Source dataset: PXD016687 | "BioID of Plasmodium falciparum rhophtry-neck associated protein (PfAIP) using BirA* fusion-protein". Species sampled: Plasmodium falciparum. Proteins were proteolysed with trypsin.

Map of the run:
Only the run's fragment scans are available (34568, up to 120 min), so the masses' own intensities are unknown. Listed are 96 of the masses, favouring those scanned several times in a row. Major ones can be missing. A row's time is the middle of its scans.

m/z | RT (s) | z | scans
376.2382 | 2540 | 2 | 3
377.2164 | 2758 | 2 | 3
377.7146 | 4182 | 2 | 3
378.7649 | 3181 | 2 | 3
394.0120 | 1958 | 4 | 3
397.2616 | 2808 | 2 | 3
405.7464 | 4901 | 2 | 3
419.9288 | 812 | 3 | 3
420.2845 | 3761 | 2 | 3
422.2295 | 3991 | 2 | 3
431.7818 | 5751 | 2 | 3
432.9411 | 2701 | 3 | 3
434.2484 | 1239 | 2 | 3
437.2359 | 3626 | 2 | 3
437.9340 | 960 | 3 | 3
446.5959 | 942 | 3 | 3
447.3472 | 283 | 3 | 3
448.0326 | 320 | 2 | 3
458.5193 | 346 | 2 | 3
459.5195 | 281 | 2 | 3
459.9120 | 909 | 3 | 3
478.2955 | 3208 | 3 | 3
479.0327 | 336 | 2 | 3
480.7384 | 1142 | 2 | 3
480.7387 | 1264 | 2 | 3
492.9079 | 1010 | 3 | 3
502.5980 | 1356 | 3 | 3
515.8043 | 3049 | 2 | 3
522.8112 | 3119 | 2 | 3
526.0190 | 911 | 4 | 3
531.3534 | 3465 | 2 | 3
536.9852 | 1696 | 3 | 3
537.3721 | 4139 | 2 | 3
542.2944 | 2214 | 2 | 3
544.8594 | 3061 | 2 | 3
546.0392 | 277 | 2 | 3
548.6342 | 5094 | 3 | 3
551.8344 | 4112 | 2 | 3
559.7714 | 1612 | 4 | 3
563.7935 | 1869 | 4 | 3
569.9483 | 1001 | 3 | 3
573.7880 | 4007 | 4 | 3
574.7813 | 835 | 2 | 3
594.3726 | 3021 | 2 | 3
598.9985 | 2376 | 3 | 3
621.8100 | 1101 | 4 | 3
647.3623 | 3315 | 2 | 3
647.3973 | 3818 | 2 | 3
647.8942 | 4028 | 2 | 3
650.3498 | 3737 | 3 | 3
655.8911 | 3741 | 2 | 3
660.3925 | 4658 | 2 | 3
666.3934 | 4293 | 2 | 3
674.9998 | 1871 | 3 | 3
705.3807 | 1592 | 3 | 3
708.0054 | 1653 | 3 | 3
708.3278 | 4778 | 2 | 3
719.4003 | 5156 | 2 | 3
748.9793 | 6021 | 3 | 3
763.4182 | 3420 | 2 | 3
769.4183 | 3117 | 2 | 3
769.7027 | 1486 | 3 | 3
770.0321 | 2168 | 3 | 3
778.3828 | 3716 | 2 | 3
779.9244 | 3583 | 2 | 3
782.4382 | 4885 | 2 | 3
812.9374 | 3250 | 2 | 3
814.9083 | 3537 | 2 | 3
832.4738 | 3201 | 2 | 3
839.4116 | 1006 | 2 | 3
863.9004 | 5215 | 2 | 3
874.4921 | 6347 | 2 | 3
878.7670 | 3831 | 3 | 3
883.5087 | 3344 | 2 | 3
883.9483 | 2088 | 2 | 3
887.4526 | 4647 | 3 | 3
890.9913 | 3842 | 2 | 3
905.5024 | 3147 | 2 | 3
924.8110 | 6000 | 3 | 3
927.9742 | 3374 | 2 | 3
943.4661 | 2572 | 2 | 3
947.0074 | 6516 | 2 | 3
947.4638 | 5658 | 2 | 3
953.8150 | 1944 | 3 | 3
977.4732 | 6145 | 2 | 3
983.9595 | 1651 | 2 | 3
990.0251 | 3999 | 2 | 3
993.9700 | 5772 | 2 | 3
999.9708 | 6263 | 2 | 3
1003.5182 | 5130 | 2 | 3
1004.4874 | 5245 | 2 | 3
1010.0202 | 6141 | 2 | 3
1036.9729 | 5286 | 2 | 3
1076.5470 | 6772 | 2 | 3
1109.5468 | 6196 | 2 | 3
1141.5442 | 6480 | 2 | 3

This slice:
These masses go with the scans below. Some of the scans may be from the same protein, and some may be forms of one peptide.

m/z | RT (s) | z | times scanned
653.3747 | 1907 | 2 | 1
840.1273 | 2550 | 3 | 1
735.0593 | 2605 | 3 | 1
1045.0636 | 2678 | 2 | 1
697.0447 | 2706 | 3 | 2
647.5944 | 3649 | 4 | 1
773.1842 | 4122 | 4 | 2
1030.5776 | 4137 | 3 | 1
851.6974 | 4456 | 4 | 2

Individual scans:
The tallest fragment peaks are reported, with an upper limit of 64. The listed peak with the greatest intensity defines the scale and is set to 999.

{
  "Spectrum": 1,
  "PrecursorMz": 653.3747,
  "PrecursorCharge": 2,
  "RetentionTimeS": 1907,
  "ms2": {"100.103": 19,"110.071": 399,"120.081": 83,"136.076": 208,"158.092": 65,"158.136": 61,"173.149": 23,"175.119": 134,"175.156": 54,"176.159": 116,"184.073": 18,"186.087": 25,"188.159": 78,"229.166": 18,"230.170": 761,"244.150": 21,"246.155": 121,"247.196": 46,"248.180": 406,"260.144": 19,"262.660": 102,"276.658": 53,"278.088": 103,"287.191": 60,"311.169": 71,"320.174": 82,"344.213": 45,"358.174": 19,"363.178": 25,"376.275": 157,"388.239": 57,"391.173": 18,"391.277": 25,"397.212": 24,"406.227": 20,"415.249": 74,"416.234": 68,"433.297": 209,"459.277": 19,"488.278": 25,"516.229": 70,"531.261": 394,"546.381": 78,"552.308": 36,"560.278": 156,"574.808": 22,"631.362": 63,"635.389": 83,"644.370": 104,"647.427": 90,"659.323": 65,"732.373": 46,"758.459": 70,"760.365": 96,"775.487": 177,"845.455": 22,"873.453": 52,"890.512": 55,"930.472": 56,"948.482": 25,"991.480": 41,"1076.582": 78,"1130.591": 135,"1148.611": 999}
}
What it could be:
- [TMT6plex]-GEDQTLGK[TMT6plex] | 99%
Source protein: Erythrocyte-binding antigen-175 (EBA-175, Q05644)
Peak annotations:
ion	m/z
y1	376.275
y2	433.297
y3	546.381
y4	647.427
y5	775.487
y6	890.512
b1	287.191
b2	416.234
b3	531.261
b4	659.323
b5	760.365
b6	873.453
b7	930.472
y5-NH3	758.459
a2	388.239
a5	732.373
a6	845.455
precursor-H2O++	644.370
cleaved tag	230.170

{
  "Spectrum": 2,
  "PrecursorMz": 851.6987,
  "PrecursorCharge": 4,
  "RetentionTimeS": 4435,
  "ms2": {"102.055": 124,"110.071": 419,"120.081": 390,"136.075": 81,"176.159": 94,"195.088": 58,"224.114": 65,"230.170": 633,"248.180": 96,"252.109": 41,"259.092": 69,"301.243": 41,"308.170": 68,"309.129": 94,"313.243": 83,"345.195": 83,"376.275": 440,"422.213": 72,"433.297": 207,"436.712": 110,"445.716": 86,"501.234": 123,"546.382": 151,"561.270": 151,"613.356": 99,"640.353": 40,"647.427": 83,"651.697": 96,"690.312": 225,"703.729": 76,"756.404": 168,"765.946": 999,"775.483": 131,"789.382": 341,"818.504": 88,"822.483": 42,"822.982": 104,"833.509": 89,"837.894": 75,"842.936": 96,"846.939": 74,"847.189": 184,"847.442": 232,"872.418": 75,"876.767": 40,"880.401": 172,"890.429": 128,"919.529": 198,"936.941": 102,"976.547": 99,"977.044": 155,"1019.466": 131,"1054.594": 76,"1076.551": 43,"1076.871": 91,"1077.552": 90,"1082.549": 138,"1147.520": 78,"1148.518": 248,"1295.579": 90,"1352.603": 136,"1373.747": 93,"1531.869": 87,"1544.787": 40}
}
What it could be:
- [TMT6plex]-SEDEVTQ[Deamidated]EFGVNHGIPK[TMT6plex]GEDQTLGK[TMT6plex] isolated at M+1 | 90%
Source protein: Erythrocyte-binding antigen-175 (EBA-175, Q05644)
Peak annotations:
ion	m/z
y1	376.275
y2	433.297
y3	546.382
y4	647.427
y5	775.483
y10++	765.946
y11++	822.483
y13++	919.529
y13+++	613.356
y14++	976.547
y16++	1054.594
b3	561.270
b4	690.312
b5	789.382
b6	890.429
b7	1019.466
b8	1148.518
b9	1295.579
b10	1352.603
b14++	880.401
b15++	936.941
b20+++	876.767
b6-H2O	872.418
precursor-H2O++++	846.939
precursor-NH3++++	847.189
internal HG	195.088
internal NH-CO	224.114
internal NH	252.109
internal Q[Deamidated]E	259.092
internal HGI	308.170
internal NHG	309.129
internal NHGI	422.213
internal PK[TMT6plex]GED	756.404
immonium E	102.055
immonium H	110.071
immonium F	120.081
cleaved tag	230.170
y11++ M+1	822.982
precursor-NH3++++ M+1	847.442
y14++ M+1	977.044

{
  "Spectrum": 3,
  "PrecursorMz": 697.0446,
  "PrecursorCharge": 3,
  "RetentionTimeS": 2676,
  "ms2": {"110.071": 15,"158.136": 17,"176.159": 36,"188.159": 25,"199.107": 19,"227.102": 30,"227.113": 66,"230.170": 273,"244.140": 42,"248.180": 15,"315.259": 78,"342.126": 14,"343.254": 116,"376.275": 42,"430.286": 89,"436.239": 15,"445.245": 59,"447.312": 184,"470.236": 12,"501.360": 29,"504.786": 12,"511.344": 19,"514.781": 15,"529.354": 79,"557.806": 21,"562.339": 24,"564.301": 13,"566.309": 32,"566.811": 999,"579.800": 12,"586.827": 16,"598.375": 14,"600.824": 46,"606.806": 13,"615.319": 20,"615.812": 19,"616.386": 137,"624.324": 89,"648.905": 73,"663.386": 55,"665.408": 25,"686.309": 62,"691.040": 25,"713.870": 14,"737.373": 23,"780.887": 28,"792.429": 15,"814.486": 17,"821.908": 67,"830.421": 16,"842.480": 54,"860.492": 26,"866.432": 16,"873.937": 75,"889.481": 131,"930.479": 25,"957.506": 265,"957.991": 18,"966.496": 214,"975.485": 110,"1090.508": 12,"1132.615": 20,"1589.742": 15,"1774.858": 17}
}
What it could be:
- [TMT6plex]-ISVSPEN[Deamidated]SRPETDAK[TMT6plex] | 99%
Source protein: Erythrocyte-binding antigen-175 (EBA-175, Q05644)
Peak annotations:
ion	m/z
y1	376.275
y2	447.312
y3	562.339
y4	663.386
y5	792.429
y6	889.481
y6++	445.245
y8	1132.615
y8++	566.811
y9++	624.324
y11++	737.373
y12++	780.887
y13++	830.421
y14++	873.937
b1	343.254
b2	430.286
b3	529.354
b4	616.386
b6	842.480
b7	957.506
b9++	600.824
b11++	713.870
b13++	821.908
y6-H2O++	436.239
y7-NH3++	514.781
y8-H2O++	557.806
y9-H2O++	615.319
y9-NH3++	615.812
b3-H2O	511.344
b4-H2O	598.375
a1	315.259
a3	501.360
a6	814.486
precursor-H2O+++	691.040
internal PE-CO	199.107
internal PE	227.102
internal SR	244.140
internal PEN[Deamidated]	342.126
internal SRPE	470.236
cleaved tag	230.170

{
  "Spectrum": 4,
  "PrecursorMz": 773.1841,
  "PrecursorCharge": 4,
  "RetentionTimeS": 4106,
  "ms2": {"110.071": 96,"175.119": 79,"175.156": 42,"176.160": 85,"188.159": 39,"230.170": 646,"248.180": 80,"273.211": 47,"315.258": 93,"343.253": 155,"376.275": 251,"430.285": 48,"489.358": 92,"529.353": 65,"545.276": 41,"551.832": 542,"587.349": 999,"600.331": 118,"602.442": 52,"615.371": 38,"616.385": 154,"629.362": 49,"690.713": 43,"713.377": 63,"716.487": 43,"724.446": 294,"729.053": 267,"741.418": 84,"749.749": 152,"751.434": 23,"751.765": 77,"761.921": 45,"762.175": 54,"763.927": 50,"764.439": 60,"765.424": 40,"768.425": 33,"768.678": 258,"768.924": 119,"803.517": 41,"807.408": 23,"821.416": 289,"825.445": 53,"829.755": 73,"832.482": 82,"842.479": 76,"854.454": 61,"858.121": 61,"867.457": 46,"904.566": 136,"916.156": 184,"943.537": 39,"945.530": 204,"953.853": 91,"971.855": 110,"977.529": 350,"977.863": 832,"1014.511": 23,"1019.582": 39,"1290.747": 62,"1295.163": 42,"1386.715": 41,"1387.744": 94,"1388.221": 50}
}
What it could be:
- [TMT6plex]-ISVSPENSRPETDAK[TMT6plex]DTSNLLK[TMT6plex] isolated at M+1 | 99%
Source protein: Erythrocyte-binding antigen-175 (EBA-175, Q05644)
Peak annotations:
ion	m/z
y1	376.275
y2	489.358
y3	602.442
y4	716.487
y5	803.517
y6	904.566
y7	1019.582
y9++	724.446
y11++	832.482
y13++	945.530
y16+++	749.749
y21+++	916.156
b1	343.253
b2	430.285
b3	529.353
b4	616.385
b6	842.479
b9++	600.331
b11++	713.377
b13++	821.416
b15+++	690.713
b16+++	729.053
b19+++	829.755
b20+++	867.457
a1	315.258
precursor-H2O++++	768.425
precursor-NH3++++	768.678
cleaved tag	230.170
precursor-NH3++++ M+1	768.924

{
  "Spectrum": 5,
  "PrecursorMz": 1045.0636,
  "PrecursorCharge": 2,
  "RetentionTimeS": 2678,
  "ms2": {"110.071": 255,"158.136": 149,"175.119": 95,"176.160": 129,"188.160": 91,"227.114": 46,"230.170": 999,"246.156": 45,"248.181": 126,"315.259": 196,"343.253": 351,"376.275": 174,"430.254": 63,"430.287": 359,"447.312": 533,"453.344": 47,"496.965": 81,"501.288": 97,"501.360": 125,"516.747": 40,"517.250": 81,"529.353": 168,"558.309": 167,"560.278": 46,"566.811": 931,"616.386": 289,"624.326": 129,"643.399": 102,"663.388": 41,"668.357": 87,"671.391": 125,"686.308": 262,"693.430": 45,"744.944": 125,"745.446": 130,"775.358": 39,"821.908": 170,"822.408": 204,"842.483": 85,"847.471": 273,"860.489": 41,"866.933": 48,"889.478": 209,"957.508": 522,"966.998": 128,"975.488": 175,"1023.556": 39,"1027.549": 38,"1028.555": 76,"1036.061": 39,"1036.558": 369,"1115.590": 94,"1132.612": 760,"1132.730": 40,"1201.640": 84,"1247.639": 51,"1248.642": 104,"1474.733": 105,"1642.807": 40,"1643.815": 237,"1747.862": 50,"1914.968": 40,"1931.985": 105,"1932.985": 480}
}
Same neutral mass as scan 3, in a different charge state and at about the same time. The peaks in common include scan 3's b13++, y1, y2, y4, y6, y8, y8++ and y9++.
What it could be:
- [TMT6plex]-ISVSPEN[Deamidated]SRPETDAK[TMT6plex] | 99%
Source protein: Erythrocyte-binding antigen-175 (EBA-175, Q05644)
Peak annotations:
ion	m/z
y1	376.275
y2	447.312
y4	663.388
y6	889.478
y8	1132.612
y8++	566.811
y9	1247.639
y9++	624.326
b1	343.253
b2	430.287
b3	529.353
b4	616.386
b6	842.483
b7	957.508
b13	1642.807
b13++	821.908
y7-NH3	1028.555
y8-NH3	1115.590
a1	315.259
a3	501.360
precursor-H2O++	1036.061
cleaved tag	230.170
b13++ M+1	822.408

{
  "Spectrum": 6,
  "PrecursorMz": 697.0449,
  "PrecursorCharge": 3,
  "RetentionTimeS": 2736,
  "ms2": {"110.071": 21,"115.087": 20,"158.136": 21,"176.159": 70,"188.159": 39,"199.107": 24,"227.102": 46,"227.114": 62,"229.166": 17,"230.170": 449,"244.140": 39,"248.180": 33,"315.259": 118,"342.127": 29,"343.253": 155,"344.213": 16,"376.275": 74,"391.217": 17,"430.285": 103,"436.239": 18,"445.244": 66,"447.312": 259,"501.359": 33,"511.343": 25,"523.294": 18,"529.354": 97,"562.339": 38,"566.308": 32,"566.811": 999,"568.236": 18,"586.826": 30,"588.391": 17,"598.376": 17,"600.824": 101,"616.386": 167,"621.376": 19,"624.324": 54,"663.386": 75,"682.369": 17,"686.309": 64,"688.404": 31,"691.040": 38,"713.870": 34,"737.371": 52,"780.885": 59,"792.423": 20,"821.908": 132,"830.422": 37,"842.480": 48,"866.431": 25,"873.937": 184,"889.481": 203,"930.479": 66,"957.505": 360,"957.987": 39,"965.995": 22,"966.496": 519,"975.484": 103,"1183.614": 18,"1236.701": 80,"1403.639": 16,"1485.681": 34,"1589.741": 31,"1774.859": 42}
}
The same neutral mass as scan 5, in a different charge state. Recurring here: that scan's b7, b13++, y1, y2, y4, y6, y8++ and y9++.
What it could be:
- [TMT6plex]-ISVSPEN[Deamidated]SRPETDAK[TMT6plex] | 99%
Source protein: Erythrocyte-binding antigen-175 (EBA-175, Q05644)
Peak annotations:
ion	m/z
y1	376.275
y2	447.312
y3	562.339
y4	663.386
y5	792.423
y6	889.481
y6++	445.244
y7++	523.294
y8++	566.811
y9++	624.324
y11++	737.371
y12++	780.885
y13++	830.422
y14++	873.937
b1	343.253
b2	430.285
b3	529.354
b4	616.386
b6	842.480
b7	957.505
b9++	600.824
b11++	713.870
b13++	821.908
y6-H2O++	436.239
b3-H2O	511.343
b4-H2O	598.376
b9-NH3	1183.614
a1	315.259
a3	501.359
a4	588.391
precursor-H2O+++	691.040
internal PE-CO	199.107
internal PE	227.102
internal SR	244.140
internal PEN[Deamidated]	342.127
cleaved tag	230.170

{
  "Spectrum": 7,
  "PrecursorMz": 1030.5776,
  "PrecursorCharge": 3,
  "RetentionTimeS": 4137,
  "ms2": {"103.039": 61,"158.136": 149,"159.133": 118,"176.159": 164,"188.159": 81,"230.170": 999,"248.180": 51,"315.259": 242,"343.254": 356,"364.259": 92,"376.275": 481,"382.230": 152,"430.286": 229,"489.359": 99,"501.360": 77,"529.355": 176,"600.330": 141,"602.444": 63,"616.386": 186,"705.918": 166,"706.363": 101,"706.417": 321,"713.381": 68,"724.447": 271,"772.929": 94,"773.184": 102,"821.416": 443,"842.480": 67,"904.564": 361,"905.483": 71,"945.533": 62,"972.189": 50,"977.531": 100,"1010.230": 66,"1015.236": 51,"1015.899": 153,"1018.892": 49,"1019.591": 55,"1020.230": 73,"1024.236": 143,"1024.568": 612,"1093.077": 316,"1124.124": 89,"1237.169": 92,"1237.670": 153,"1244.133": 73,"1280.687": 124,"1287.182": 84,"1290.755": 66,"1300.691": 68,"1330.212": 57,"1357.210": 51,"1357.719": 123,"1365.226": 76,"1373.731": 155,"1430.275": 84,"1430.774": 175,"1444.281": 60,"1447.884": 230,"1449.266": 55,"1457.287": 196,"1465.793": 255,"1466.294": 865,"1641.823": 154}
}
What it could be:
- [TMT6plex]-ISVSPENSRPETDAK[TMT6plex]DTSNLLK[TMT6plex] isolated at M+1 | 99%
Source protein: Erythrocyte-binding antigen-175 (EBA-175, Q05644)
Peak annotations:
ion	m/z
y1	376.275
y2	489.359
y3	602.444
y6	904.564
y7	1019.591
y9	1447.884
y9++	724.447
y13++	945.533
y16++	1124.124
y18++	1237.169
y19++	1280.687
y20++	1330.212
y21++	1373.731
b1	343.254
b2	430.286
b3	529.355
b4	616.386
b6	842.480
b9++	600.330
b11++	713.381
b13	1641.823
b13++	821.416
b16++	1093.077
b19++	1244.133
b20++	1300.691
b21++	1357.210
y21-NH3++	1365.226
a1	315.259
a3	501.360
precursor-H2O+++	1024.236
precursor-NH3+++	1024.568
cleaved tag	230.170
y18++ M+1	1237.670
b21++ M+1	1357.719

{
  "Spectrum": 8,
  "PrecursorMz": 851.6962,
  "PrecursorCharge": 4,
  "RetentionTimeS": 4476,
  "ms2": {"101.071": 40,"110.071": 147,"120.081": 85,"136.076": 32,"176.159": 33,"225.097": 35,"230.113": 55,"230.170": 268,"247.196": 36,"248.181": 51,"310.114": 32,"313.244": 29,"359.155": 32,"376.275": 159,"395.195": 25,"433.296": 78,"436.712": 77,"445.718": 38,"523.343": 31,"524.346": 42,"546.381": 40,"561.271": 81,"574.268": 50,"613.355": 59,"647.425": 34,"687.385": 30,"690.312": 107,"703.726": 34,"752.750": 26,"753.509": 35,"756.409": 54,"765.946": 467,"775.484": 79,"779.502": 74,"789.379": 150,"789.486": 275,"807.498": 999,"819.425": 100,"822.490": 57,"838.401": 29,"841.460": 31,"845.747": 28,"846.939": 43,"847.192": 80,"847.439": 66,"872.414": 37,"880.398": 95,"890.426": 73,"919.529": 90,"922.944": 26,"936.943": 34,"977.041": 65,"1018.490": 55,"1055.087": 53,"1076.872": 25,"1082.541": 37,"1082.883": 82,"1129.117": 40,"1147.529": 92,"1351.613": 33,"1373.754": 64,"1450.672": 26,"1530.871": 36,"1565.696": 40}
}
What it could be:
- [TMT6plex]-SEDEVTQEFGVN[Deamidated]HGIPK[TMT6plex]GEDQTLGK[TMT6plex] isolated at M+1 | 90%
Source protein: Erythrocyte-binding antigen-175 (EBA-175, Q05644)
Peak annotations:
ion	m/z
y1	376.275
y2	433.296
y3	546.381
y4	647.425
y5	775.484
y10	1530.871
y10++	765.946
y11++	822.490
y13++	919.529
y13+++	613.355
y14++	977.041
y16++	1055.087
y16+++	703.726
y17+++	752.750
b3	561.271
b4	690.312
b5	789.379
b6	890.426
b7	1018.490
b8	1147.529
b10	1351.613
b11	1450.672
b14++	880.398
b15++	936.943
b6-H2O	872.414
precursor-H2O++++	846.939
precursor-NH3++++	847.192
internal TQ	230.113
internal N[Deamidated]HG	310.114
internal TQE	359.155
internal PK[TMT6plex]GED	756.409
immonium Q	101.071
immonium H	110.071
immonium F	120.081
cleaved tag	230.170
precursor-NH3++++ M+1	847.439

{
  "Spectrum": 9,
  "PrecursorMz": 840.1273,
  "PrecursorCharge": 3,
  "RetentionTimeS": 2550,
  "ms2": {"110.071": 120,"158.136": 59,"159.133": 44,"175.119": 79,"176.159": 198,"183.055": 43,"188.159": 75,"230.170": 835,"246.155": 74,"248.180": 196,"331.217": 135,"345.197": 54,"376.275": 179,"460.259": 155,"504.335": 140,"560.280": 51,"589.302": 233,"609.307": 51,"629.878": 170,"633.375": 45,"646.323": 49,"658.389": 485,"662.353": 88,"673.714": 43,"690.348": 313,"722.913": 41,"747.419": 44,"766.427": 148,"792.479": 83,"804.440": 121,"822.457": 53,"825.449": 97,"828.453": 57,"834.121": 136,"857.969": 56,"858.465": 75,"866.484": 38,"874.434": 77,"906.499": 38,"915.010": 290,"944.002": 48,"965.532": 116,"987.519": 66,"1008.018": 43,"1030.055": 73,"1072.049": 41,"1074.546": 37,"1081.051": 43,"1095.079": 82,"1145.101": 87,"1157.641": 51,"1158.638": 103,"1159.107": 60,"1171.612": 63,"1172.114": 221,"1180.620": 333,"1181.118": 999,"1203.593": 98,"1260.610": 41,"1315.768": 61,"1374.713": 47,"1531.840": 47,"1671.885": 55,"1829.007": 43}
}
What it could be:
- [TMT6plex]-TEETPSISEGPK[TMT6plex]GNEQK[TMT6plex] | 99%
Source protein: Erythrocyte-binding antigen-175 (EBA-175, Q05644)
Peak annotations:
ion	m/z
y1	376.275
y2	504.335
y3	633.375
y4	747.419
y5	804.440
y7++	629.878
y8	1315.768
y8++	658.389
y9++	722.913
y10	1531.840
y10++	766.427
y12++	866.484
y13	1829.007
y13++	915.010
y14++	965.532
y15++	1030.055
b1	331.217
b2	460.259
b3	589.302
b4	690.348
b6	874.434
b7	987.519
b8	1074.546
b9	1203.593
b10	1260.610
b12++	857.969
b15++	1008.018
b16++	1072.049
y13-NH3++	906.499
a4	662.353
precursor-H2O+++	834.121
cleaved tag	230.170
b12++ M+1	858.465

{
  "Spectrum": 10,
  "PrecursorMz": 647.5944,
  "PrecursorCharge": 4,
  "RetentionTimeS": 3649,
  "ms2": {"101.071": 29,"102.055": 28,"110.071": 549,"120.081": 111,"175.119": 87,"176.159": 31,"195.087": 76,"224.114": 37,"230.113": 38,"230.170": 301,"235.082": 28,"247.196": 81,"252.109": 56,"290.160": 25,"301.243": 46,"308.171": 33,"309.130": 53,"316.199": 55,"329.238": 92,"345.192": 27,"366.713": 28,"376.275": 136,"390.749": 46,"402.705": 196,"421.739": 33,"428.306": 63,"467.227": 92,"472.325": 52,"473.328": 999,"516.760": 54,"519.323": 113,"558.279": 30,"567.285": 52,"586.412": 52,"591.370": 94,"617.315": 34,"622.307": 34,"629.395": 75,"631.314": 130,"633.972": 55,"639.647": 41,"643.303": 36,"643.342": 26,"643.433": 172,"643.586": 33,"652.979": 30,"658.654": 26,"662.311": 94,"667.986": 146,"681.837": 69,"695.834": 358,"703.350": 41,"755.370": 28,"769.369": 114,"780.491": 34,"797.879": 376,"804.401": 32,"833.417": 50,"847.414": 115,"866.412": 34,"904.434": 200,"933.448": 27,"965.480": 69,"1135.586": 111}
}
What it could be:
- [TMT6plex]-SRSEDEVTQEFGVNHGIPK[TMT6plex] | 99%
Source protein: Erythrocyte-binding antigen-175 (EBA-175, Q05644)
Peak annotations:
ion	m/z
y1	376.275
y2	473.328
y3	586.412
y4	643.433
y5	780.491
y5++	390.749
b4++	345.192
b5	804.401
b5++	402.705
b6	933.448
b6++	467.227
b7++	516.760
b8++	567.285
b9++	631.314
b10++	695.834
b11++	769.369
b12++	797.879
b13++	847.414
b14++	904.434
b16+++	667.986
b8-H2O++	558.279
b9-H2O++	622.307
precursor-NH3++++	643.342
internal HG	195.087
internal NH-CO	224.114
internal TQ	230.113
internal NH	252.109
internal HGI	308.171
internal NHG	309.130
immonium Q	101.071
immonium E	102.055
immonium H	110.071
immonium F	120.081
cleaved tag	230.170

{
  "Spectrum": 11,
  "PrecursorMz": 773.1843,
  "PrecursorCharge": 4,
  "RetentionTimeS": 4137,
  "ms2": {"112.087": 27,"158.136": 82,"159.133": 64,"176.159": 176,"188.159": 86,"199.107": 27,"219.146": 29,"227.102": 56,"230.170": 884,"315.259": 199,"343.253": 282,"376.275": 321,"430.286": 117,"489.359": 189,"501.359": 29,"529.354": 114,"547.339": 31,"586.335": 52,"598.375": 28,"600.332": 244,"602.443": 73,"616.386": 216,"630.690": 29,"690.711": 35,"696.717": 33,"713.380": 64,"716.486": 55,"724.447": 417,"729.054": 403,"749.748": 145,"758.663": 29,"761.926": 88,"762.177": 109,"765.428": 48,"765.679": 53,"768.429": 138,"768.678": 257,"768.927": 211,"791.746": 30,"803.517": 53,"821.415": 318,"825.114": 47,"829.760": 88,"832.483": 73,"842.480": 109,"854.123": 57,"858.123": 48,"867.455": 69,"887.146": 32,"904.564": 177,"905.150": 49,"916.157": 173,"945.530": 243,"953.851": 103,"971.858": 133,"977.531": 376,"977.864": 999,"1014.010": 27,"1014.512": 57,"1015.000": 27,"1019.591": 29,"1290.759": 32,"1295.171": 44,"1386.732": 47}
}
What it could be:
- [TMT6plex]-ISVSPENSRPETDAK[TMT6plex]DTSNLLK[TMT6plex] isolated at M+1 | 99%
Source protein: Erythrocyte-binding antigen-175 (EBA-175, Q05644)
Peak annotations:
ion	m/z
y1	376.275
y2	489.359
y3	602.443
y4	716.486
y5	803.517
y6	904.564
y7	1019.591
y9++	724.447
y11++	832.483
y13++	945.530
y13+++	630.690
y16+++	749.748
y18+++	825.114
y19+++	854.123
y20+++	887.146
y21+++	916.157
b1	343.253
b2	430.286
b3	529.354
b4	616.386
b6	842.480
b9++	600.332
b11++	713.380
b13++	821.415
b15+++	690.711
b16+++	729.054
b18+++	791.746
b19+++	829.760
b20+++	867.455
b21+++	905.150
b4-H2O	598.375
a1	315.259
a3	501.359
precursor-H2O++++	768.429
precursor-NH3++++	768.678
internal PE-CO	199.107
internal PE	227.102
immonium R-NH3	112.087
cleaved tag	230.170
precursor-NH3++++ M+1	768.927

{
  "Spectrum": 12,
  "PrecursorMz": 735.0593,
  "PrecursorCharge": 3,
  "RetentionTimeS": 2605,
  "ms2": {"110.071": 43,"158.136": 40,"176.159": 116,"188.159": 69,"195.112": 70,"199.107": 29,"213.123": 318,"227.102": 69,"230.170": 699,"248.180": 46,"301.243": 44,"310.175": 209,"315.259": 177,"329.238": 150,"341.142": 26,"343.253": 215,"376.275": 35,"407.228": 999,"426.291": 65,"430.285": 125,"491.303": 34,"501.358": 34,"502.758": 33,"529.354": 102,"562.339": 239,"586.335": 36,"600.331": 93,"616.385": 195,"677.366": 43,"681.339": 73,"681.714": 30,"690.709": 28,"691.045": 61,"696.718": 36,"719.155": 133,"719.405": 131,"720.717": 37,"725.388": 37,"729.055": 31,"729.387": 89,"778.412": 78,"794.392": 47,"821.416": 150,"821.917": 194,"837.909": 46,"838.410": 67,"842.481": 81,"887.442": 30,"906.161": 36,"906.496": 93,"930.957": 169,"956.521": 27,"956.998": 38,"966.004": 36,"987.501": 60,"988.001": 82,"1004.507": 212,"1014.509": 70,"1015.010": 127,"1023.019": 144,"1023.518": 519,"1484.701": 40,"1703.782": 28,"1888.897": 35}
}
Compared with scan 6, this peptide measures about 114.04 Da heavier. Shared peaks include scan 6's b1, b2, b3, b4 and b6. Moved by the same mass, divided by the ion's charge: that scan's y9++ to 681.339 (y10++ here), y11++ to 794.392 (y12++ here), y12++ to 837.909 (y13++ here), y13++ to 887.442 (y14++ here), y14++ to 930.957 (y15++ here).
What it could be:
- [TMT6plex]-ISVSPENSRPETDAK[TMT6plex]D | 99%
Source protein: Erythrocyte-binding antigen-175 (EBA-175, Q05644)
Peak annotations:
ion	m/z
y2	491.303
y3	562.339
y4	677.366
y5	778.412
y7	1004.507
y7++	502.758
y10++	681.339
y12++	794.392
y13++	837.909
y14++	887.442
y15++	930.957
b1	343.253
b2	430.285
b3	529.354
b4	616.385
b6	842.481
b7	956.521
b9++	600.331
b13++	821.416
a1	315.259
a3	501.358
precursor-H2O+++	729.055
precursor-NH3+++	729.387
internal PEN	341.142
cleaved tag	230.170
b13++ M+1	821.917
y13++ M+1	838.410

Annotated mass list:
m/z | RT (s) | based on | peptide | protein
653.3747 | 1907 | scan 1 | [TMT6plex]-GEDQTLGK[TMT6plex] | EBA-175
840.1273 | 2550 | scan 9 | [TMT6plex]-TEETPSISEGPK[TMT6plex]GNEQK[TMT6plex] | EBA-175
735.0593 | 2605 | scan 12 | [TMT6plex]-ISVSPENSRPETDAK[TMT6plex]D | EBA-175
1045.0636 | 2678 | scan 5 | [TMT6plex]-ISVSPEN[Deamidated]SRPETDAK[TMT6plex] | EBA-175
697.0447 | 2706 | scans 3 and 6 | [TMT6plex]-ISVSPEN[Deamidated]SRPETDAK[TMT6plex] | EBA-175
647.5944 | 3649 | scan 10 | [TMT6plex]-SRSEDEVTQEFGVNHGIPK[TMT6plex] | EBA-175
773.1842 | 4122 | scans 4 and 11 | [TMT6plex]-ISVSPENSRPETDAK[TMT6plex]DTSNLLK[TMT6plex] isolated at M+1 | EBA-175
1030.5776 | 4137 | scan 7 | [TMT6plex]-ISVSPENSRPETDAK[TMT6plex]DTSNLLK[TMT6plex] isolated at M+1 | EBA-175
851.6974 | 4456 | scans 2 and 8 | [TMT6plex]-SEDEVTQEFGVN[Deamidated]HGIPK[TMT6plex]GEDQTLGK[TMT6plex] isolated at M+1 | EBA-175

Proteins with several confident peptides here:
- Scans 1, 2, 3, 4, 5, 6, 7, 8, 9, 10, 11 and 12: 7 peptides of Erythrocyte-binding antigen-175 (EBA-175, Q05644). These scans cover residues 815-841, 915-931 and 941-962 of its 1421 residues.